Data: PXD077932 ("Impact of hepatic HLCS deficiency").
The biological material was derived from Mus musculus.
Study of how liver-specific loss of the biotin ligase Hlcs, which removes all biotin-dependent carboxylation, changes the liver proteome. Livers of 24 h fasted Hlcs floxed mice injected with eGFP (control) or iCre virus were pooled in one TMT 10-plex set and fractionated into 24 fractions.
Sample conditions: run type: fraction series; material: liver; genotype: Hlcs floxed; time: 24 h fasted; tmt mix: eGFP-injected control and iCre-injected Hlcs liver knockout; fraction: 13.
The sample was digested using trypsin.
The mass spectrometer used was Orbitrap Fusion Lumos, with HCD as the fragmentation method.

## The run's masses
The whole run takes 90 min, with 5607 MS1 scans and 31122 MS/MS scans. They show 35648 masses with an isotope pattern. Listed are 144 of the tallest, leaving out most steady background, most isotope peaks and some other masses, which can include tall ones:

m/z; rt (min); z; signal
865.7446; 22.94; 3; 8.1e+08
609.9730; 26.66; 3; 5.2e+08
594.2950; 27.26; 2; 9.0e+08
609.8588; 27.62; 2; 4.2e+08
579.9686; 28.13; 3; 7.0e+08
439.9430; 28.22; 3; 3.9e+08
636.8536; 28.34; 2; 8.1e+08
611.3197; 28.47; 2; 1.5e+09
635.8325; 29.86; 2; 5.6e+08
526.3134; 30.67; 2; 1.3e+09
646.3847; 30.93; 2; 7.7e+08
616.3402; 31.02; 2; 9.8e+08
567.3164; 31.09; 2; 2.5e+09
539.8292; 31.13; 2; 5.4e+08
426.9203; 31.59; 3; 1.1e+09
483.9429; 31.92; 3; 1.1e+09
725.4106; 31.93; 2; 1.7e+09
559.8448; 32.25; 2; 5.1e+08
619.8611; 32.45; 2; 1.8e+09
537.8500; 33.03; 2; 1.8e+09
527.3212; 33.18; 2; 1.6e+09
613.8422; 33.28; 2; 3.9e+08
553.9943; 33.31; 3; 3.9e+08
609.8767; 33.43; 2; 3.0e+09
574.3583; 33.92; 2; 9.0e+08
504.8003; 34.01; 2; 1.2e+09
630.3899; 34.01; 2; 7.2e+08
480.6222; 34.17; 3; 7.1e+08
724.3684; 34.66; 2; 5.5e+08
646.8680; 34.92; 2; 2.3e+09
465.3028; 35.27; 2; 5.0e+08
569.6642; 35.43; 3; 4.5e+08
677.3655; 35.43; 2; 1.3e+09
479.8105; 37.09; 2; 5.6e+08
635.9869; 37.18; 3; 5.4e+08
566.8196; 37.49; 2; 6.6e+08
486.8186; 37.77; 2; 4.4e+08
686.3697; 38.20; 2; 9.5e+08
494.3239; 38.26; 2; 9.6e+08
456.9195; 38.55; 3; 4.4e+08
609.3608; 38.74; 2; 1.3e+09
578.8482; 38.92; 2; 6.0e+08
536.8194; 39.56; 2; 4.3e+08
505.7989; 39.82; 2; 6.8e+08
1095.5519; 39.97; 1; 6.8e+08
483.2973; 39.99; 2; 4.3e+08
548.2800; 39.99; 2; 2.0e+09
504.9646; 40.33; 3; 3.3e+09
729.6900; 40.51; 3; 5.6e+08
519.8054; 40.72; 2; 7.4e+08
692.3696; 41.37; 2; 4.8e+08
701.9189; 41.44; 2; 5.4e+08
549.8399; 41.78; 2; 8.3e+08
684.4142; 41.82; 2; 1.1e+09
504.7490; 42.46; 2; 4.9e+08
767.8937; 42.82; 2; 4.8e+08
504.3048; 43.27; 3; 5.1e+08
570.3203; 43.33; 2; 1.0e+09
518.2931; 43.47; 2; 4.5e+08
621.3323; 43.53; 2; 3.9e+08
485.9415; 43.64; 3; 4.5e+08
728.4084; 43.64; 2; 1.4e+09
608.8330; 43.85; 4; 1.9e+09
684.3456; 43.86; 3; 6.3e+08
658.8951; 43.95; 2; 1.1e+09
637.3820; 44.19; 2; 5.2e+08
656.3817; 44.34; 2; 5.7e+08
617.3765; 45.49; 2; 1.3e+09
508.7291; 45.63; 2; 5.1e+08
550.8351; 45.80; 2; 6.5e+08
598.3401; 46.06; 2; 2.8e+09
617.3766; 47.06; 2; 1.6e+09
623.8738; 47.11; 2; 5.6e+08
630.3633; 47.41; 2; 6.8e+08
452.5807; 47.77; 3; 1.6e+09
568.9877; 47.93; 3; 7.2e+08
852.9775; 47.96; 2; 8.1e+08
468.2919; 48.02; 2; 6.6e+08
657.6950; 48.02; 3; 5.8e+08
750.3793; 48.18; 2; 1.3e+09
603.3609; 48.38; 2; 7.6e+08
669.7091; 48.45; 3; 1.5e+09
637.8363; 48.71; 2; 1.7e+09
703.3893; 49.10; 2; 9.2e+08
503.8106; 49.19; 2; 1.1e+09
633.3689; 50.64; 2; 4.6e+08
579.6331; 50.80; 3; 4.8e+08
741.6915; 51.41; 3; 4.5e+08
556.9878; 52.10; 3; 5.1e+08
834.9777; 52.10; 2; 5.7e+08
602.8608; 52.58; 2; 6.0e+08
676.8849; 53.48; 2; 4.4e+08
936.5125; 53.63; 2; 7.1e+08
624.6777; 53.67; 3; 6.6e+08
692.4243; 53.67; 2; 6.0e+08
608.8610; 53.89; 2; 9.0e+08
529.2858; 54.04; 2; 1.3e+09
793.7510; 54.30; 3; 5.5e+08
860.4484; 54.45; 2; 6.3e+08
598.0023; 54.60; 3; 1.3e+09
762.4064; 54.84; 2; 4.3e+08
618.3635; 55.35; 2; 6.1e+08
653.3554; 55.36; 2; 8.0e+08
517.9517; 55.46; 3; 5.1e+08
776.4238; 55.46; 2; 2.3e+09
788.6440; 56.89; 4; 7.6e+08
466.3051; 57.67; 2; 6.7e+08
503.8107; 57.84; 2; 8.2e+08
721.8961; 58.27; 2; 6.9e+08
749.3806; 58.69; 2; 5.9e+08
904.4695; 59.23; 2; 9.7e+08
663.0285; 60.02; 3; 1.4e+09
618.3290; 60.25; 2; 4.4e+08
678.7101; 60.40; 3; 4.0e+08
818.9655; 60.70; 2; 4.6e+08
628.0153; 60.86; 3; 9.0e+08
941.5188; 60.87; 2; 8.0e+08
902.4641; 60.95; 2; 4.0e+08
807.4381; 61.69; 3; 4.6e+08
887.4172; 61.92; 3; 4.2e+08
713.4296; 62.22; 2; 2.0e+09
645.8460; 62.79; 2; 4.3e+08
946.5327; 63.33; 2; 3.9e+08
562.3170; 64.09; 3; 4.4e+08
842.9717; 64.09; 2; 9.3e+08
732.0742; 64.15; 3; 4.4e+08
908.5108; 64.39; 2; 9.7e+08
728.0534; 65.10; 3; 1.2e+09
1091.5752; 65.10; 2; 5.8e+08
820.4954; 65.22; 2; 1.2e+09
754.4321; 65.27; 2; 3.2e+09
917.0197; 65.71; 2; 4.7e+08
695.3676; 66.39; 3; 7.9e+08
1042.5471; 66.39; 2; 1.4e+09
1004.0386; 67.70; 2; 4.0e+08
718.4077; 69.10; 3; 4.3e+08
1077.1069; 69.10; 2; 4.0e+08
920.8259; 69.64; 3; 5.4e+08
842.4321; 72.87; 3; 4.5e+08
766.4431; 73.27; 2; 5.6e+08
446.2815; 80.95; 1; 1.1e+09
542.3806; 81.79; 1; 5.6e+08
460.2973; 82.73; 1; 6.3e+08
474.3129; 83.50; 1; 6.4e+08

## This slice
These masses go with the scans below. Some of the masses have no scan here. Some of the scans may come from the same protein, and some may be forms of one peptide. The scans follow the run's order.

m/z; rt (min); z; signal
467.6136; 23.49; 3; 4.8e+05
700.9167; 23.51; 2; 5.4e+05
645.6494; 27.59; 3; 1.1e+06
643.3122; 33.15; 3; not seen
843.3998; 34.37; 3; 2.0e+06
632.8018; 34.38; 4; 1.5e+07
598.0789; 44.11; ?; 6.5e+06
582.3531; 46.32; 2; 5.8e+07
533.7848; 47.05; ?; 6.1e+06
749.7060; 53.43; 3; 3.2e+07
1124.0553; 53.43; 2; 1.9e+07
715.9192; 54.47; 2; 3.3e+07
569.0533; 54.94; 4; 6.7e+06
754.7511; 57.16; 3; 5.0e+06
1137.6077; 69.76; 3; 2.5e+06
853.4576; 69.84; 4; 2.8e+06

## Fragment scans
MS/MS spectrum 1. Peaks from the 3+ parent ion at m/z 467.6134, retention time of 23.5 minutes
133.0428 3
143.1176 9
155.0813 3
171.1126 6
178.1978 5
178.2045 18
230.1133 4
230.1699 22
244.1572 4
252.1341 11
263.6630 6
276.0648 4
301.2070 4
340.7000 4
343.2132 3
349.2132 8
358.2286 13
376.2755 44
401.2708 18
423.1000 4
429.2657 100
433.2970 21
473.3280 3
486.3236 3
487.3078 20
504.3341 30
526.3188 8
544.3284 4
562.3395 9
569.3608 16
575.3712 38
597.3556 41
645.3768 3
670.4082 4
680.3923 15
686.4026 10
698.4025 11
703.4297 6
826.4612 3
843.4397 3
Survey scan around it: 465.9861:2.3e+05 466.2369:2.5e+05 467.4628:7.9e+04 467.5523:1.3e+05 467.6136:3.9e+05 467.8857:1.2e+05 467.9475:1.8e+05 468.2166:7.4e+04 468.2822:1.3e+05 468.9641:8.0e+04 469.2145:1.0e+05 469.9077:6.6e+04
Likeliest peptide: (tmt)-AGAPATQAQK(tmt)
ID confidence: 99%
Other candidates: n/a
Annotated peaks: 230.1133 [TQ internal] | 230.1699 [cleaved tag] | 244.1572 [y_2-NH3(2+)] | 301.2070 [b_1] | 358.2286 [b_2] | 376.2755 [y_1] | 401.2708 [a_3] | 429.2657 [b_3] | 486.3236 [y_2-H2O] | 487.3078 [y_2-NH3] | 504.3341 [y_2] | 526.3188 [b_4] | 569.3608 [a_5] | 575.3712 [y_3] | 597.3556 [b_5] | 670.4082 [a_6] | 680.3923 [b_6-H2O] | 686.4026 [y_4-NH3] | 698.4025 [b_6] | 703.4297 [y_4] | 826.4612 [b_7]

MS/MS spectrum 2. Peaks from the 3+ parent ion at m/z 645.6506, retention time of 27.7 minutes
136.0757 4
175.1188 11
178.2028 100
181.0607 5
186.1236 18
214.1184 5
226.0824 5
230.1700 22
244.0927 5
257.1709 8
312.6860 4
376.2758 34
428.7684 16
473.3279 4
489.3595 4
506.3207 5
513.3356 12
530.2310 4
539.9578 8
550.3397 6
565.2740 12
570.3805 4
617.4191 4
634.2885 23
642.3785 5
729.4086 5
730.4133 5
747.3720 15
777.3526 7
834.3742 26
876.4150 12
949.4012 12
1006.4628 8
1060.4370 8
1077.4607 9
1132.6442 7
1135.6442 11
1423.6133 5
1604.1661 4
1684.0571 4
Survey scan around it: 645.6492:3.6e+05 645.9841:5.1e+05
Likeliest peptide: (tmt)-SSDDLEENSSEHK(tmt)
ID confidence: 95%
Other candidates: n/a
Annotated peaks: 230.1700 [cleaved tag] | 257.1709 [y_2(2+)] | 312.6860 [y_3-H2O(2+)] | 376.2758 [y_1] | 513.3356 [y_2] | 634.2885 [b_4] | 642.3785 [y_3] | 729.4086 [y_4] | 747.3720 [b_5] | 876.4150 [b_6]

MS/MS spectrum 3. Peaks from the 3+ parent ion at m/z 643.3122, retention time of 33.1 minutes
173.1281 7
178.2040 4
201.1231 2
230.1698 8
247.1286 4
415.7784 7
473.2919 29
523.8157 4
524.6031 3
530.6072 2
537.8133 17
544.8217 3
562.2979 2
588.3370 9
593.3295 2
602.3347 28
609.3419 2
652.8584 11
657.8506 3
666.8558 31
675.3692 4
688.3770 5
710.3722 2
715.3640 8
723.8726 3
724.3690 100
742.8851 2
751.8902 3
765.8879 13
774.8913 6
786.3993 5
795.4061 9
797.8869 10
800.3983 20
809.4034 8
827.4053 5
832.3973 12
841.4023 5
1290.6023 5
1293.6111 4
Likeliest peptide: DK(tmt)K(tmt)DEEEDM(ox)SLD
ID confidence: 99%
Other candidates: n/a
Annotated peaks: 173.1281 [SL-CO internal] | 201.1231 [SL internal] | 230.1698 [cleaved tag] | 247.1286 [y_2] | 415.7784 [b_3(2+)] | 473.2919 [b_2] | 537.8133 [b_5(2+)] | 593.3295 [b_6-H2O(2+)] | 602.3347 [b_6(2+)] | 657.8506 [b_7-H2O(2+)] | 666.8558 [b_7(2+)] | 715.3640 [b_8-H2O(2+)] | 724.3690 [b_8(2+)] | 797.8869 [b_9(2+)] | 832.3973 [b_10-H2O(2+)] | 841.4023 [b_10(2+)]

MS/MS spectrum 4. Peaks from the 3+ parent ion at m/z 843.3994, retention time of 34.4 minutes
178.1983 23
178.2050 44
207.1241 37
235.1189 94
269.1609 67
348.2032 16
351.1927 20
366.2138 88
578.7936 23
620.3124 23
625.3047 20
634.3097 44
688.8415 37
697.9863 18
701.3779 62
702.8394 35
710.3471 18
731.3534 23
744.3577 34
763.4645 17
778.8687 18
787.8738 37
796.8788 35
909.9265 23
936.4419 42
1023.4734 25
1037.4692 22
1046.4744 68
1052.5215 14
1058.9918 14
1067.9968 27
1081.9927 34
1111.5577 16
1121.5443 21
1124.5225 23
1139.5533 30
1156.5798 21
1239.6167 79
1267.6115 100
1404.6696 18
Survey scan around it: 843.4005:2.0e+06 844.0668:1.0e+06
Likeliest peptide: (tmt)-RAEDSYTSQHTSPESEGAPHL
ID confidence: 99%
Other candidates: n/a
Annotated peaks: 207.1241 [PH-CO internal] | 235.1189 [PH internal] | 269.1609 [y_2] | 348.2032 [y_3-H2O] | 351.1927 [b_4(2+)] | 366.2138 [y_3] | 625.3047 [b_9-H2O(2+)] | 634.3097 [b_9(2+)] | 701.3779 [b_4] | 702.8394 [b_10(2+)] | 710.3471 [y_7] | 744.3577 [b_11-H2O(2+)] | 787.8738 [b_12-H2O(2+)] | 796.8788 [b_12(2+)] | 909.9265 [b_14(2+)] | 936.4419 [y_9] | 1023.4734 [y_10] | 1037.4692 [b_17-H2O(2+)] | 1046.4744 [b_17(2+)] | 1052.5215 [b_7] | 1081.9927 [b_18(2+)] | 1111.5577 [a_8] | 1121.5443 [b_8-H2O] | 1124.5225 [y_11] | 1139.5533 [b_8] | 1239.6167 [a_9] | 1267.6115 [b_9] | 1404.6696 [b_10]

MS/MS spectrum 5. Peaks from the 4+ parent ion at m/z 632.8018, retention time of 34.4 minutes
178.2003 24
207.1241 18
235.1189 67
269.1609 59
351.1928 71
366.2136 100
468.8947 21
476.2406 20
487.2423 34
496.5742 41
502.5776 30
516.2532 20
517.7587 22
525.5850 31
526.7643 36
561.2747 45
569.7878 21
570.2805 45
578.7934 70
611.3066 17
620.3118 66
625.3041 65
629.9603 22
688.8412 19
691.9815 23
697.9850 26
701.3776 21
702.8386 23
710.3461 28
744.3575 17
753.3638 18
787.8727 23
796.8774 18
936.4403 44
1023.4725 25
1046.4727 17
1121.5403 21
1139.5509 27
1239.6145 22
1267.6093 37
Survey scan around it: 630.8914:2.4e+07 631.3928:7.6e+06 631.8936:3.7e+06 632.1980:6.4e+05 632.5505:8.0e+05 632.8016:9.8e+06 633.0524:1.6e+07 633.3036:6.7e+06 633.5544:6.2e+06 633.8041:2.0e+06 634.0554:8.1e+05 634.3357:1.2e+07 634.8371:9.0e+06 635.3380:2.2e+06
Same neutral mass as scan 4, at another charge and at about the same time. The peaks in common include that scan's b_10(2+), b_12(2+), b_17(2+), y_2, y_3, y_7, y_9 and y_10.
Likeliest peptide: (tmt)-RAEDSYTSQHTSPESEGAPHL
ID confidence: 99%
Other candidates: n/a
Annotated peaks: 207.1241 [PH-CO internal] | 235.1189 [PH internal] | 269.1609 [y_2] | 351.1928 [b_4(2+)] | 366.2136 [y_3] | 468.8947 [b_10(3+)] | 476.2406 [b_6(2+)] | 502.5776 [b_11(3+)] | 517.7587 [b_7-H2O(2+)] | 526.7643 [b_7(2+)] | 561.2747 [b_8-H2O(2+)] | 570.2805 [b_8(2+)] | 625.3041 [b_9-H2O(2+)] | 697.9850 [b_17(3+)] | 701.3776 [b_4] | 702.8386 [b_10(2+)] | 710.3461 [y_7] | 744.3575 [b_11-H2O(2+)] | 753.3638 [b_11(2+)] | 787.8727 [b_12-H2O(2+)] | 796.8774 [b_12(2+)] | 936.4403 [y_9] | 1023.4725 [y_10] | 1046.4727 [b_17(2+)] | 1121.5403 [b_8-H2O] | 1139.5509 [b_8] | 1239.6145 [a_9] | 1267.6093 [b_9]

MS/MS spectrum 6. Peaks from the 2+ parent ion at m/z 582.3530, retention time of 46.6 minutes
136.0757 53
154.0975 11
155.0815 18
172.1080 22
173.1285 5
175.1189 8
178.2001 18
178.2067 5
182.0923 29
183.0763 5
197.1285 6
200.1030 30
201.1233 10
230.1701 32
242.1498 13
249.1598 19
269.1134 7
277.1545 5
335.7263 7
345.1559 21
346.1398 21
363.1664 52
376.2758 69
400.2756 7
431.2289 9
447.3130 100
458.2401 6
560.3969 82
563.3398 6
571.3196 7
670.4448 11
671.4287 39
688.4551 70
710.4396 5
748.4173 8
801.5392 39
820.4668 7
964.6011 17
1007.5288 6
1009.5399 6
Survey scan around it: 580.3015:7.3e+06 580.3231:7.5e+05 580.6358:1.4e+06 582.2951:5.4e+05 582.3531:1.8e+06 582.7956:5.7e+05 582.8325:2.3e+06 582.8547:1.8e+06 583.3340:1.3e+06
Likeliest peptide: QAYIQLAK(tmt)
ID confidence: 99%
Other candidates: n/a
Annotated peaks: 136.0757 [immonium Y] | 172.1080 [a_2] | 182.0923 [b_2-H2O] | 183.0763 [b_2-NH3] | 200.1030 [b_2] | 230.1701 [cleaved tag] | 242.1498 [IQ internal] | 249.1598 [YI-CO internal] | 277.1545 [YI internal] | 345.1559 [b_3-H2O] | 346.1398 [b_3-NH3] | 363.1664 [b_3] | 376.2758 [y_1] | 447.3130 [y_2] | 458.2401 [b_4-H2O] | 560.3969 [y_3] | 670.4448 [y_4-H2O] | 671.4287 [y_4-NH3] | 688.4551 [y_4] | 801.5392 [y_5] | 964.6011 [y_6]

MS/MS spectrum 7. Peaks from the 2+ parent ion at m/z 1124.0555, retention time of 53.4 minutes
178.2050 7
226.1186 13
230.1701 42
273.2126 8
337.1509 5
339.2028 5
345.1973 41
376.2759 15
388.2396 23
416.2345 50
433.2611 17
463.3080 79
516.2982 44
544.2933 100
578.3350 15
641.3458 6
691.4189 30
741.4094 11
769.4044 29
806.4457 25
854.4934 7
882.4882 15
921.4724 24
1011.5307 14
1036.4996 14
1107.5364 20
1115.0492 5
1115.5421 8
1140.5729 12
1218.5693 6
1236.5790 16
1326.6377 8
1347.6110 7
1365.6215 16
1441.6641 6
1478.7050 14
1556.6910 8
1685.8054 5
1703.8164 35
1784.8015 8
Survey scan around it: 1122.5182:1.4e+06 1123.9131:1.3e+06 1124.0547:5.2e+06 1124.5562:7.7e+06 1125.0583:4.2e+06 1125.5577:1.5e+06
Likeliest peptide: (tmt)-DAQPQLEEADDDLDSK(tmt)
ID confidence: 99%
Other candidates: n/a
Annotated peaks: 226.1186 [QP internal] | 230.1701 [cleaved tag] | 339.2028 [PQL internal] | 345.1973 [b_1] | 376.2759 [y_1] | 388.2396 [a_2] | 416.2345 [b_2] | 463.3080 [y_2] | 516.2982 [a_3] | 544.2933 [b_3] | 578.3350 [y_3] | 641.3458 [b_4] | 691.4189 [y_4] | 741.4094 [a_5] | 769.4044 [b_5] | 806.4457 [y_5] | 854.4934 [a_6] | 882.4882 [b_6] | 921.4724 [y_6] | 1011.5307 [b_7] | 1036.4996 [y_7] | 1107.5364 [y_8] | 1115.0492 [prec-H2O(2+)] | 1115.5421 [prec-NH3(2+)] | 1140.5729 [b_8] | 1218.5693 [y_9-H2O] | 1236.5790 [y_9] | 1326.6377 [b_10] | 1347.6110 [y_10-H2O] | 1365.6215 [y_10] | 1441.6641 [b_11] | 1478.7050 [y_11] | 1556.6910 [b_12] | 1685.8054 [y_13-H2O] | 1703.8164 [y_13] | 1784.8015 [b_14]

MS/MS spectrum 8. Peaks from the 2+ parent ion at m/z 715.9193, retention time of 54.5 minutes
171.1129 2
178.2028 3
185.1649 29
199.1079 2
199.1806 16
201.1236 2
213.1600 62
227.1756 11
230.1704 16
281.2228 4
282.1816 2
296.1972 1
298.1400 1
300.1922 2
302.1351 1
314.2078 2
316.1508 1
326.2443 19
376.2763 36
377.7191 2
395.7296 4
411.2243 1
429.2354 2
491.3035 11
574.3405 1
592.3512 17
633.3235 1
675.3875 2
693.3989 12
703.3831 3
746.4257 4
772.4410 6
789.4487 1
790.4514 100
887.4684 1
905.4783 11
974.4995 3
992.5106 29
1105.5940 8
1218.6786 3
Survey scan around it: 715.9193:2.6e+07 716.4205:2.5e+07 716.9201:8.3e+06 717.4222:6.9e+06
Likeliest peptide: VLLISDPTTDK(tmt)
ID confidence: 99%
Other candidates: n/a
Annotated peaks: 171.1129 [PT-CO internal] | 185.1649 [a_2] | 199.1079 [PT internal] | 199.1806 [LL-CO internal] | 201.1236 [IS internal] | 213.1600 [b_2] | 227.1756 [LL internal] | 230.1704 [cleaved tag] | 296.1972 [LIS-H2O internal] | 298.1400 [ISD-H2O internal] | 314.2078 [LIS internal] | 316.1508 [ISD internal] | 326.2443 [b_3] | 376.2763 [y_1] | 395.7296 [y_5(2+)] | 429.2354 [LISD internal] | 491.3035 [y_2] | 574.3405 [y_3-H2O] | 592.3512 [y_3] | 675.3875 [y_4-H2O] | 693.3989 [y_4] | 772.4410 [y_5-H2O] | 790.4514 [y_5] | 887.4684 [y_6-H2O] | 905.4783 [y_6] | 974.4995 [y_7-H2O] | 992.5106 [y_7] | 1105.5940 [y_8] | 1218.6786 [y_9]

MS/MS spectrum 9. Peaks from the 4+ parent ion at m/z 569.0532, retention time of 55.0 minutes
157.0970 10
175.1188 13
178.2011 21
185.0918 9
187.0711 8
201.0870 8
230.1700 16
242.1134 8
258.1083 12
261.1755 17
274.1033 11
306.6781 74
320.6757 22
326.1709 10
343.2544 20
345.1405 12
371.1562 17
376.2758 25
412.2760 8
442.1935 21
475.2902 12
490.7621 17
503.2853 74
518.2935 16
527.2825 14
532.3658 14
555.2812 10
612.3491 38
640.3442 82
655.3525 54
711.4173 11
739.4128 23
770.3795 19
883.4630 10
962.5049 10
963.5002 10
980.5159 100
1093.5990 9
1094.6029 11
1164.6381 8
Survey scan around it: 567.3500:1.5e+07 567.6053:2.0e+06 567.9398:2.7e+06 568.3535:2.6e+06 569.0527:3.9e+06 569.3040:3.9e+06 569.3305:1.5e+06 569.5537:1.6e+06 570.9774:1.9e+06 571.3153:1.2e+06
Likeliest peptide: (tmt)-LC(cam)HVPSGEALPLDHTLER
ID confidence: 99%
Other candidates: n/a
Annotated peaks: 157.0970 [PS-CO internal] | 175.1188 [y_1] | 185.0918 [PS internal] | 187.0711 [GE internal] | 201.0870 [EA internal] | 230.1700 [cleaved tag] | 242.1134 [PSG internal] | 258.1083 [GEA internal] | 274.1033 [SGE internal] | 320.6757 [b_3(2+)] | 326.1709 [PLD internal] | 343.2544 [b_1] | 345.1405 [SGEA internal] | 371.1562 [PSGE internal] | 442.1935 [PSGEA internal] | 475.2902 [a_2] | 490.7621 [b_7(2+)] | 503.2853 [b_2] | 518.2935 [y_4] | 555.2812 [b_8(2+)] | 612.3491 [a_3] | 640.3442 [b_3] | 655.3525 [y_5] | 711.4173 [a_4] | 739.4128 [b_4] | 770.3795 [y_6] | 883.4630 [y_7] | 962.5049 [b_7-H2O] | 963.5002 [b_7-H2O+i] | 980.5159 [b_7] | 1093.5990 [y_9] | 1094.6029 [y_9+i] | 1164.6381 [y_10]

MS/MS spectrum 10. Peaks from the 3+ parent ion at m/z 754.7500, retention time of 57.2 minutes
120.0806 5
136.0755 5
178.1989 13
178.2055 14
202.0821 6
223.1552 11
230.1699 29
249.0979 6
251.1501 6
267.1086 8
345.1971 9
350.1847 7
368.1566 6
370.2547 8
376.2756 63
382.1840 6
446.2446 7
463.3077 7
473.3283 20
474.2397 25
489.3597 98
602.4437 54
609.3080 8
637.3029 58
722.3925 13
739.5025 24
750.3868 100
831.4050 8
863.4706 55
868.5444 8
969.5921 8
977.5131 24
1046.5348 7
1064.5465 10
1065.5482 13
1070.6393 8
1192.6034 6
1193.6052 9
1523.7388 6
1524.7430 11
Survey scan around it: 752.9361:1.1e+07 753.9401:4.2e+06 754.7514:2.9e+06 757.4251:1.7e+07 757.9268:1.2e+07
Likeliest peptide: (tmt)-DEYLINSQTTEHIIK(tmt)
ID confidence: 99%
Other candidates: n/a
Annotated peaks: 136.0755 [immonium Y] | 202.0821 [NS internal] | 223.1552 [HI-CO internal] | 230.1699 [cleaved tag] | 249.0979 [EH-H2O internal] | 251.1501 [HI internal] | 267.1086 [EH internal] | 345.1971 [b_1] | 368.1566 [TEH internal] | 370.2547 [y_4(2+)] | 376.2756 [y_1] | 446.2446 [a_2] | 474.2397 [b_2] | 489.3597 [y_2] | 602.4437 [y_3] | 609.3080 [a_3] | 637.3029 [b_3] | 722.3925 [a_4] | 739.5025 [y_4] | 750.3868 [b_4] | 863.4706 [b_5] | 868.5444 [y_5] | 969.5921 [y_6] | 977.5131 [b_6] | 1046.5348 [b_7-H2O] | 1064.5465 [b_7] | 1065.5482 [b_7+i] | 1070.6393 [y_7] | 1192.6034 [b_8] | 1523.7388 [b_11] | 1524.7430 [b_11+i]

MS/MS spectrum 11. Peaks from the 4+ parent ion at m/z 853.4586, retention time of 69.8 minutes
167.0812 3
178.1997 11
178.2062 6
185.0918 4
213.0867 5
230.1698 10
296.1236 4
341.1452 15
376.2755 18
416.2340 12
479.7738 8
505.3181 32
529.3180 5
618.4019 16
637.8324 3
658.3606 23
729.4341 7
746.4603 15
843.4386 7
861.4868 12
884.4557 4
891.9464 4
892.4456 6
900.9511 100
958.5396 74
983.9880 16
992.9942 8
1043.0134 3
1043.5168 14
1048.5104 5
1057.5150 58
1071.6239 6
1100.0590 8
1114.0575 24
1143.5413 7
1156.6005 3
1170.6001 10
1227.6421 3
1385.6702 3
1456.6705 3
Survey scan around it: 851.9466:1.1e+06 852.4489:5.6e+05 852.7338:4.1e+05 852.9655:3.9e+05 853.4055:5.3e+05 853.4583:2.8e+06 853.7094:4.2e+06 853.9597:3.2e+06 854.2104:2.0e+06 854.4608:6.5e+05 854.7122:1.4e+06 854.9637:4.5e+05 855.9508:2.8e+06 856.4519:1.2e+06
Likeliest peptide: (tmt)-ADLEPESFRPNLSDPSELLLPDQIEK(tmt)
ID confidence: 99%
Other candidates: n/a
Annotated peaks: 167.0812 [PS-H2O internal] | 185.0918 [PS internal] | 213.0867 [DP internal] | 230.1698 [cleaved tag] | 341.1452 [PDQ internal] | 376.2755 [y_1] | 416.2340 [b_2] | 479.7738 [y_6(2+)] | 505.3181 [y_2] | 529.3180 [b_3] | 618.4019 [y_3] | 637.8324 [b_9(2+)] | 658.3606 [b_4] | 729.4341 [y_4-NH3] | 746.4603 [y_4] | 843.4386 [b_13(2+)] | 861.4868 [y_5] | 884.4557 [b_6] | 891.9464 [b_14-H2O(2+)] | 892.4456 [b_14-NH3(2+)] | 900.9511 [b_14(2+)] | 958.5396 [y_6] | 983.9880 [b_16-H2O(2+)] | 992.9942 [b_16(2+)] | 1048.5104 [b_17-H2O(2+)] | 1057.5150 [b_17(2+)] | 1071.6239 [y_7] | 1114.0575 [b_18(2+)] | 1170.6001 [b_19(2+)]

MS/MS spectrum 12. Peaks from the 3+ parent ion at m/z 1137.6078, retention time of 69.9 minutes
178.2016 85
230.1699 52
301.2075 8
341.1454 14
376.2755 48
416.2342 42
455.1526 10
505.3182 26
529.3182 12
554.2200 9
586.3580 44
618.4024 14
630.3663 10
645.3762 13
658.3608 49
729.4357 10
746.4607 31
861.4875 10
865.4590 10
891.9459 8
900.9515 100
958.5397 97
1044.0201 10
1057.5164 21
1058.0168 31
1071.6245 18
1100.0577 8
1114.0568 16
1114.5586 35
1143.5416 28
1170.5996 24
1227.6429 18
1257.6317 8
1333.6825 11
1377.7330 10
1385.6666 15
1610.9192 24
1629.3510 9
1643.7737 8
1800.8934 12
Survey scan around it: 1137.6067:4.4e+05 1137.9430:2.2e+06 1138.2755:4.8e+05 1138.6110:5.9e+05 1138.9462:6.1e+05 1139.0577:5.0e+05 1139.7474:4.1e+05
The same neutral mass as scan 11, in a different charge state and at about the same time. The peaks in common include scan 11's b_19(2+), y_1, y_2, y_3, y_4, y_5, y_6 and y_7.
Likeliest peptide: (tmt)-ADLEPESFRPNLSDPSELLLPDQIEK(tmt)
ID confidence: 99%
Other candidates: n/a
Annotated peaks: 230.1699 [cleaved tag] | 301.2075 [b_1] | 341.1454 [PDQ internal] | 376.2755 [y_1] | 416.2342 [b_2] | 505.3182 [y_2] | 529.3182 [b_3] | 618.4024 [y_3] | 630.3663 [a_4] | 658.3608 [b_4] | 729.4357 [y_4-NH3] | 746.4607 [y_4] | 861.4875 [y_5] | 891.9459 [b_14-H2O(2+)] | 900.9515 [b_14(2+)] | 958.5397 [y_6] | 1057.5164 [b_17(2+)] | 1058.0168 [b_17(2+)+i] | 1071.6245 [y_7] | 1114.0568 [b_18(2+)] | 1114.5586 [b_18(2+)+i] | 1170.5996 [b_19(2+)] | 1257.6317 [b_9-NH3] | 1610.9192 [y_12] | 1800.8934 [b_14]

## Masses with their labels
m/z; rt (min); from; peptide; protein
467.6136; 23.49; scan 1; (tmt)-AGAPATQAQK(tmt); Tcof1
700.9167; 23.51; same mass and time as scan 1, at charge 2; (tmt)-AGAPATQAQK(tmt); Tcof1
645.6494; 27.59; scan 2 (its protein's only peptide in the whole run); (tmt)-SSDDLEENSSEHK(tmt); Clmn (rests on one peptide)
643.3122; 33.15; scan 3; DK(tmt)K(tmt)DEEEDM(ox)SLD; Adrm1
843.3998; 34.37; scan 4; (tmt)-RAEDSYTSQHTSPESEGAPHL; Eps8l2
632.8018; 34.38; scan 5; (tmt)-RAEDSYTSQHTSPESEGAPHL; Eps8l2
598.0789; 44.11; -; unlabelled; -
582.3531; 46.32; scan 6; QAYIQLAK(tmt); Tfam
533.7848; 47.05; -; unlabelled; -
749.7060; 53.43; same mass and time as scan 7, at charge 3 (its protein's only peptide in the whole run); (tmt)-DAQPQLEEADDDLDSK(tmt); Arhgdib (rests on one peptide)
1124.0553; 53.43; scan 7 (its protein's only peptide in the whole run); (tmt)-DAQPQLEEADDDLDSK(tmt); Arhgdib (rests on one peptide)
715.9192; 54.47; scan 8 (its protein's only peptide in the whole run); VLLISDPTTDK(tmt); Ide (rests on one peptide)
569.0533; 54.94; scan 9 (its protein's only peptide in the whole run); (tmt)-LC(cam)HVPSGEALPLDHTLER; Zfand1 (rests on one peptide)
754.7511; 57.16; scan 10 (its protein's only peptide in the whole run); (tmt)-DEYLINSQTTEHIIK(tmt); Iars2 (rests on one peptide)
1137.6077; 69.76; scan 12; (tmt)-ADLEPESFRPNLSDPSELLLPDQIEK(tmt); Oxr1
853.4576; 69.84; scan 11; (tmt)-ADLEPESFRPNLSDPSELLLPDQIEK(tmt); Oxr1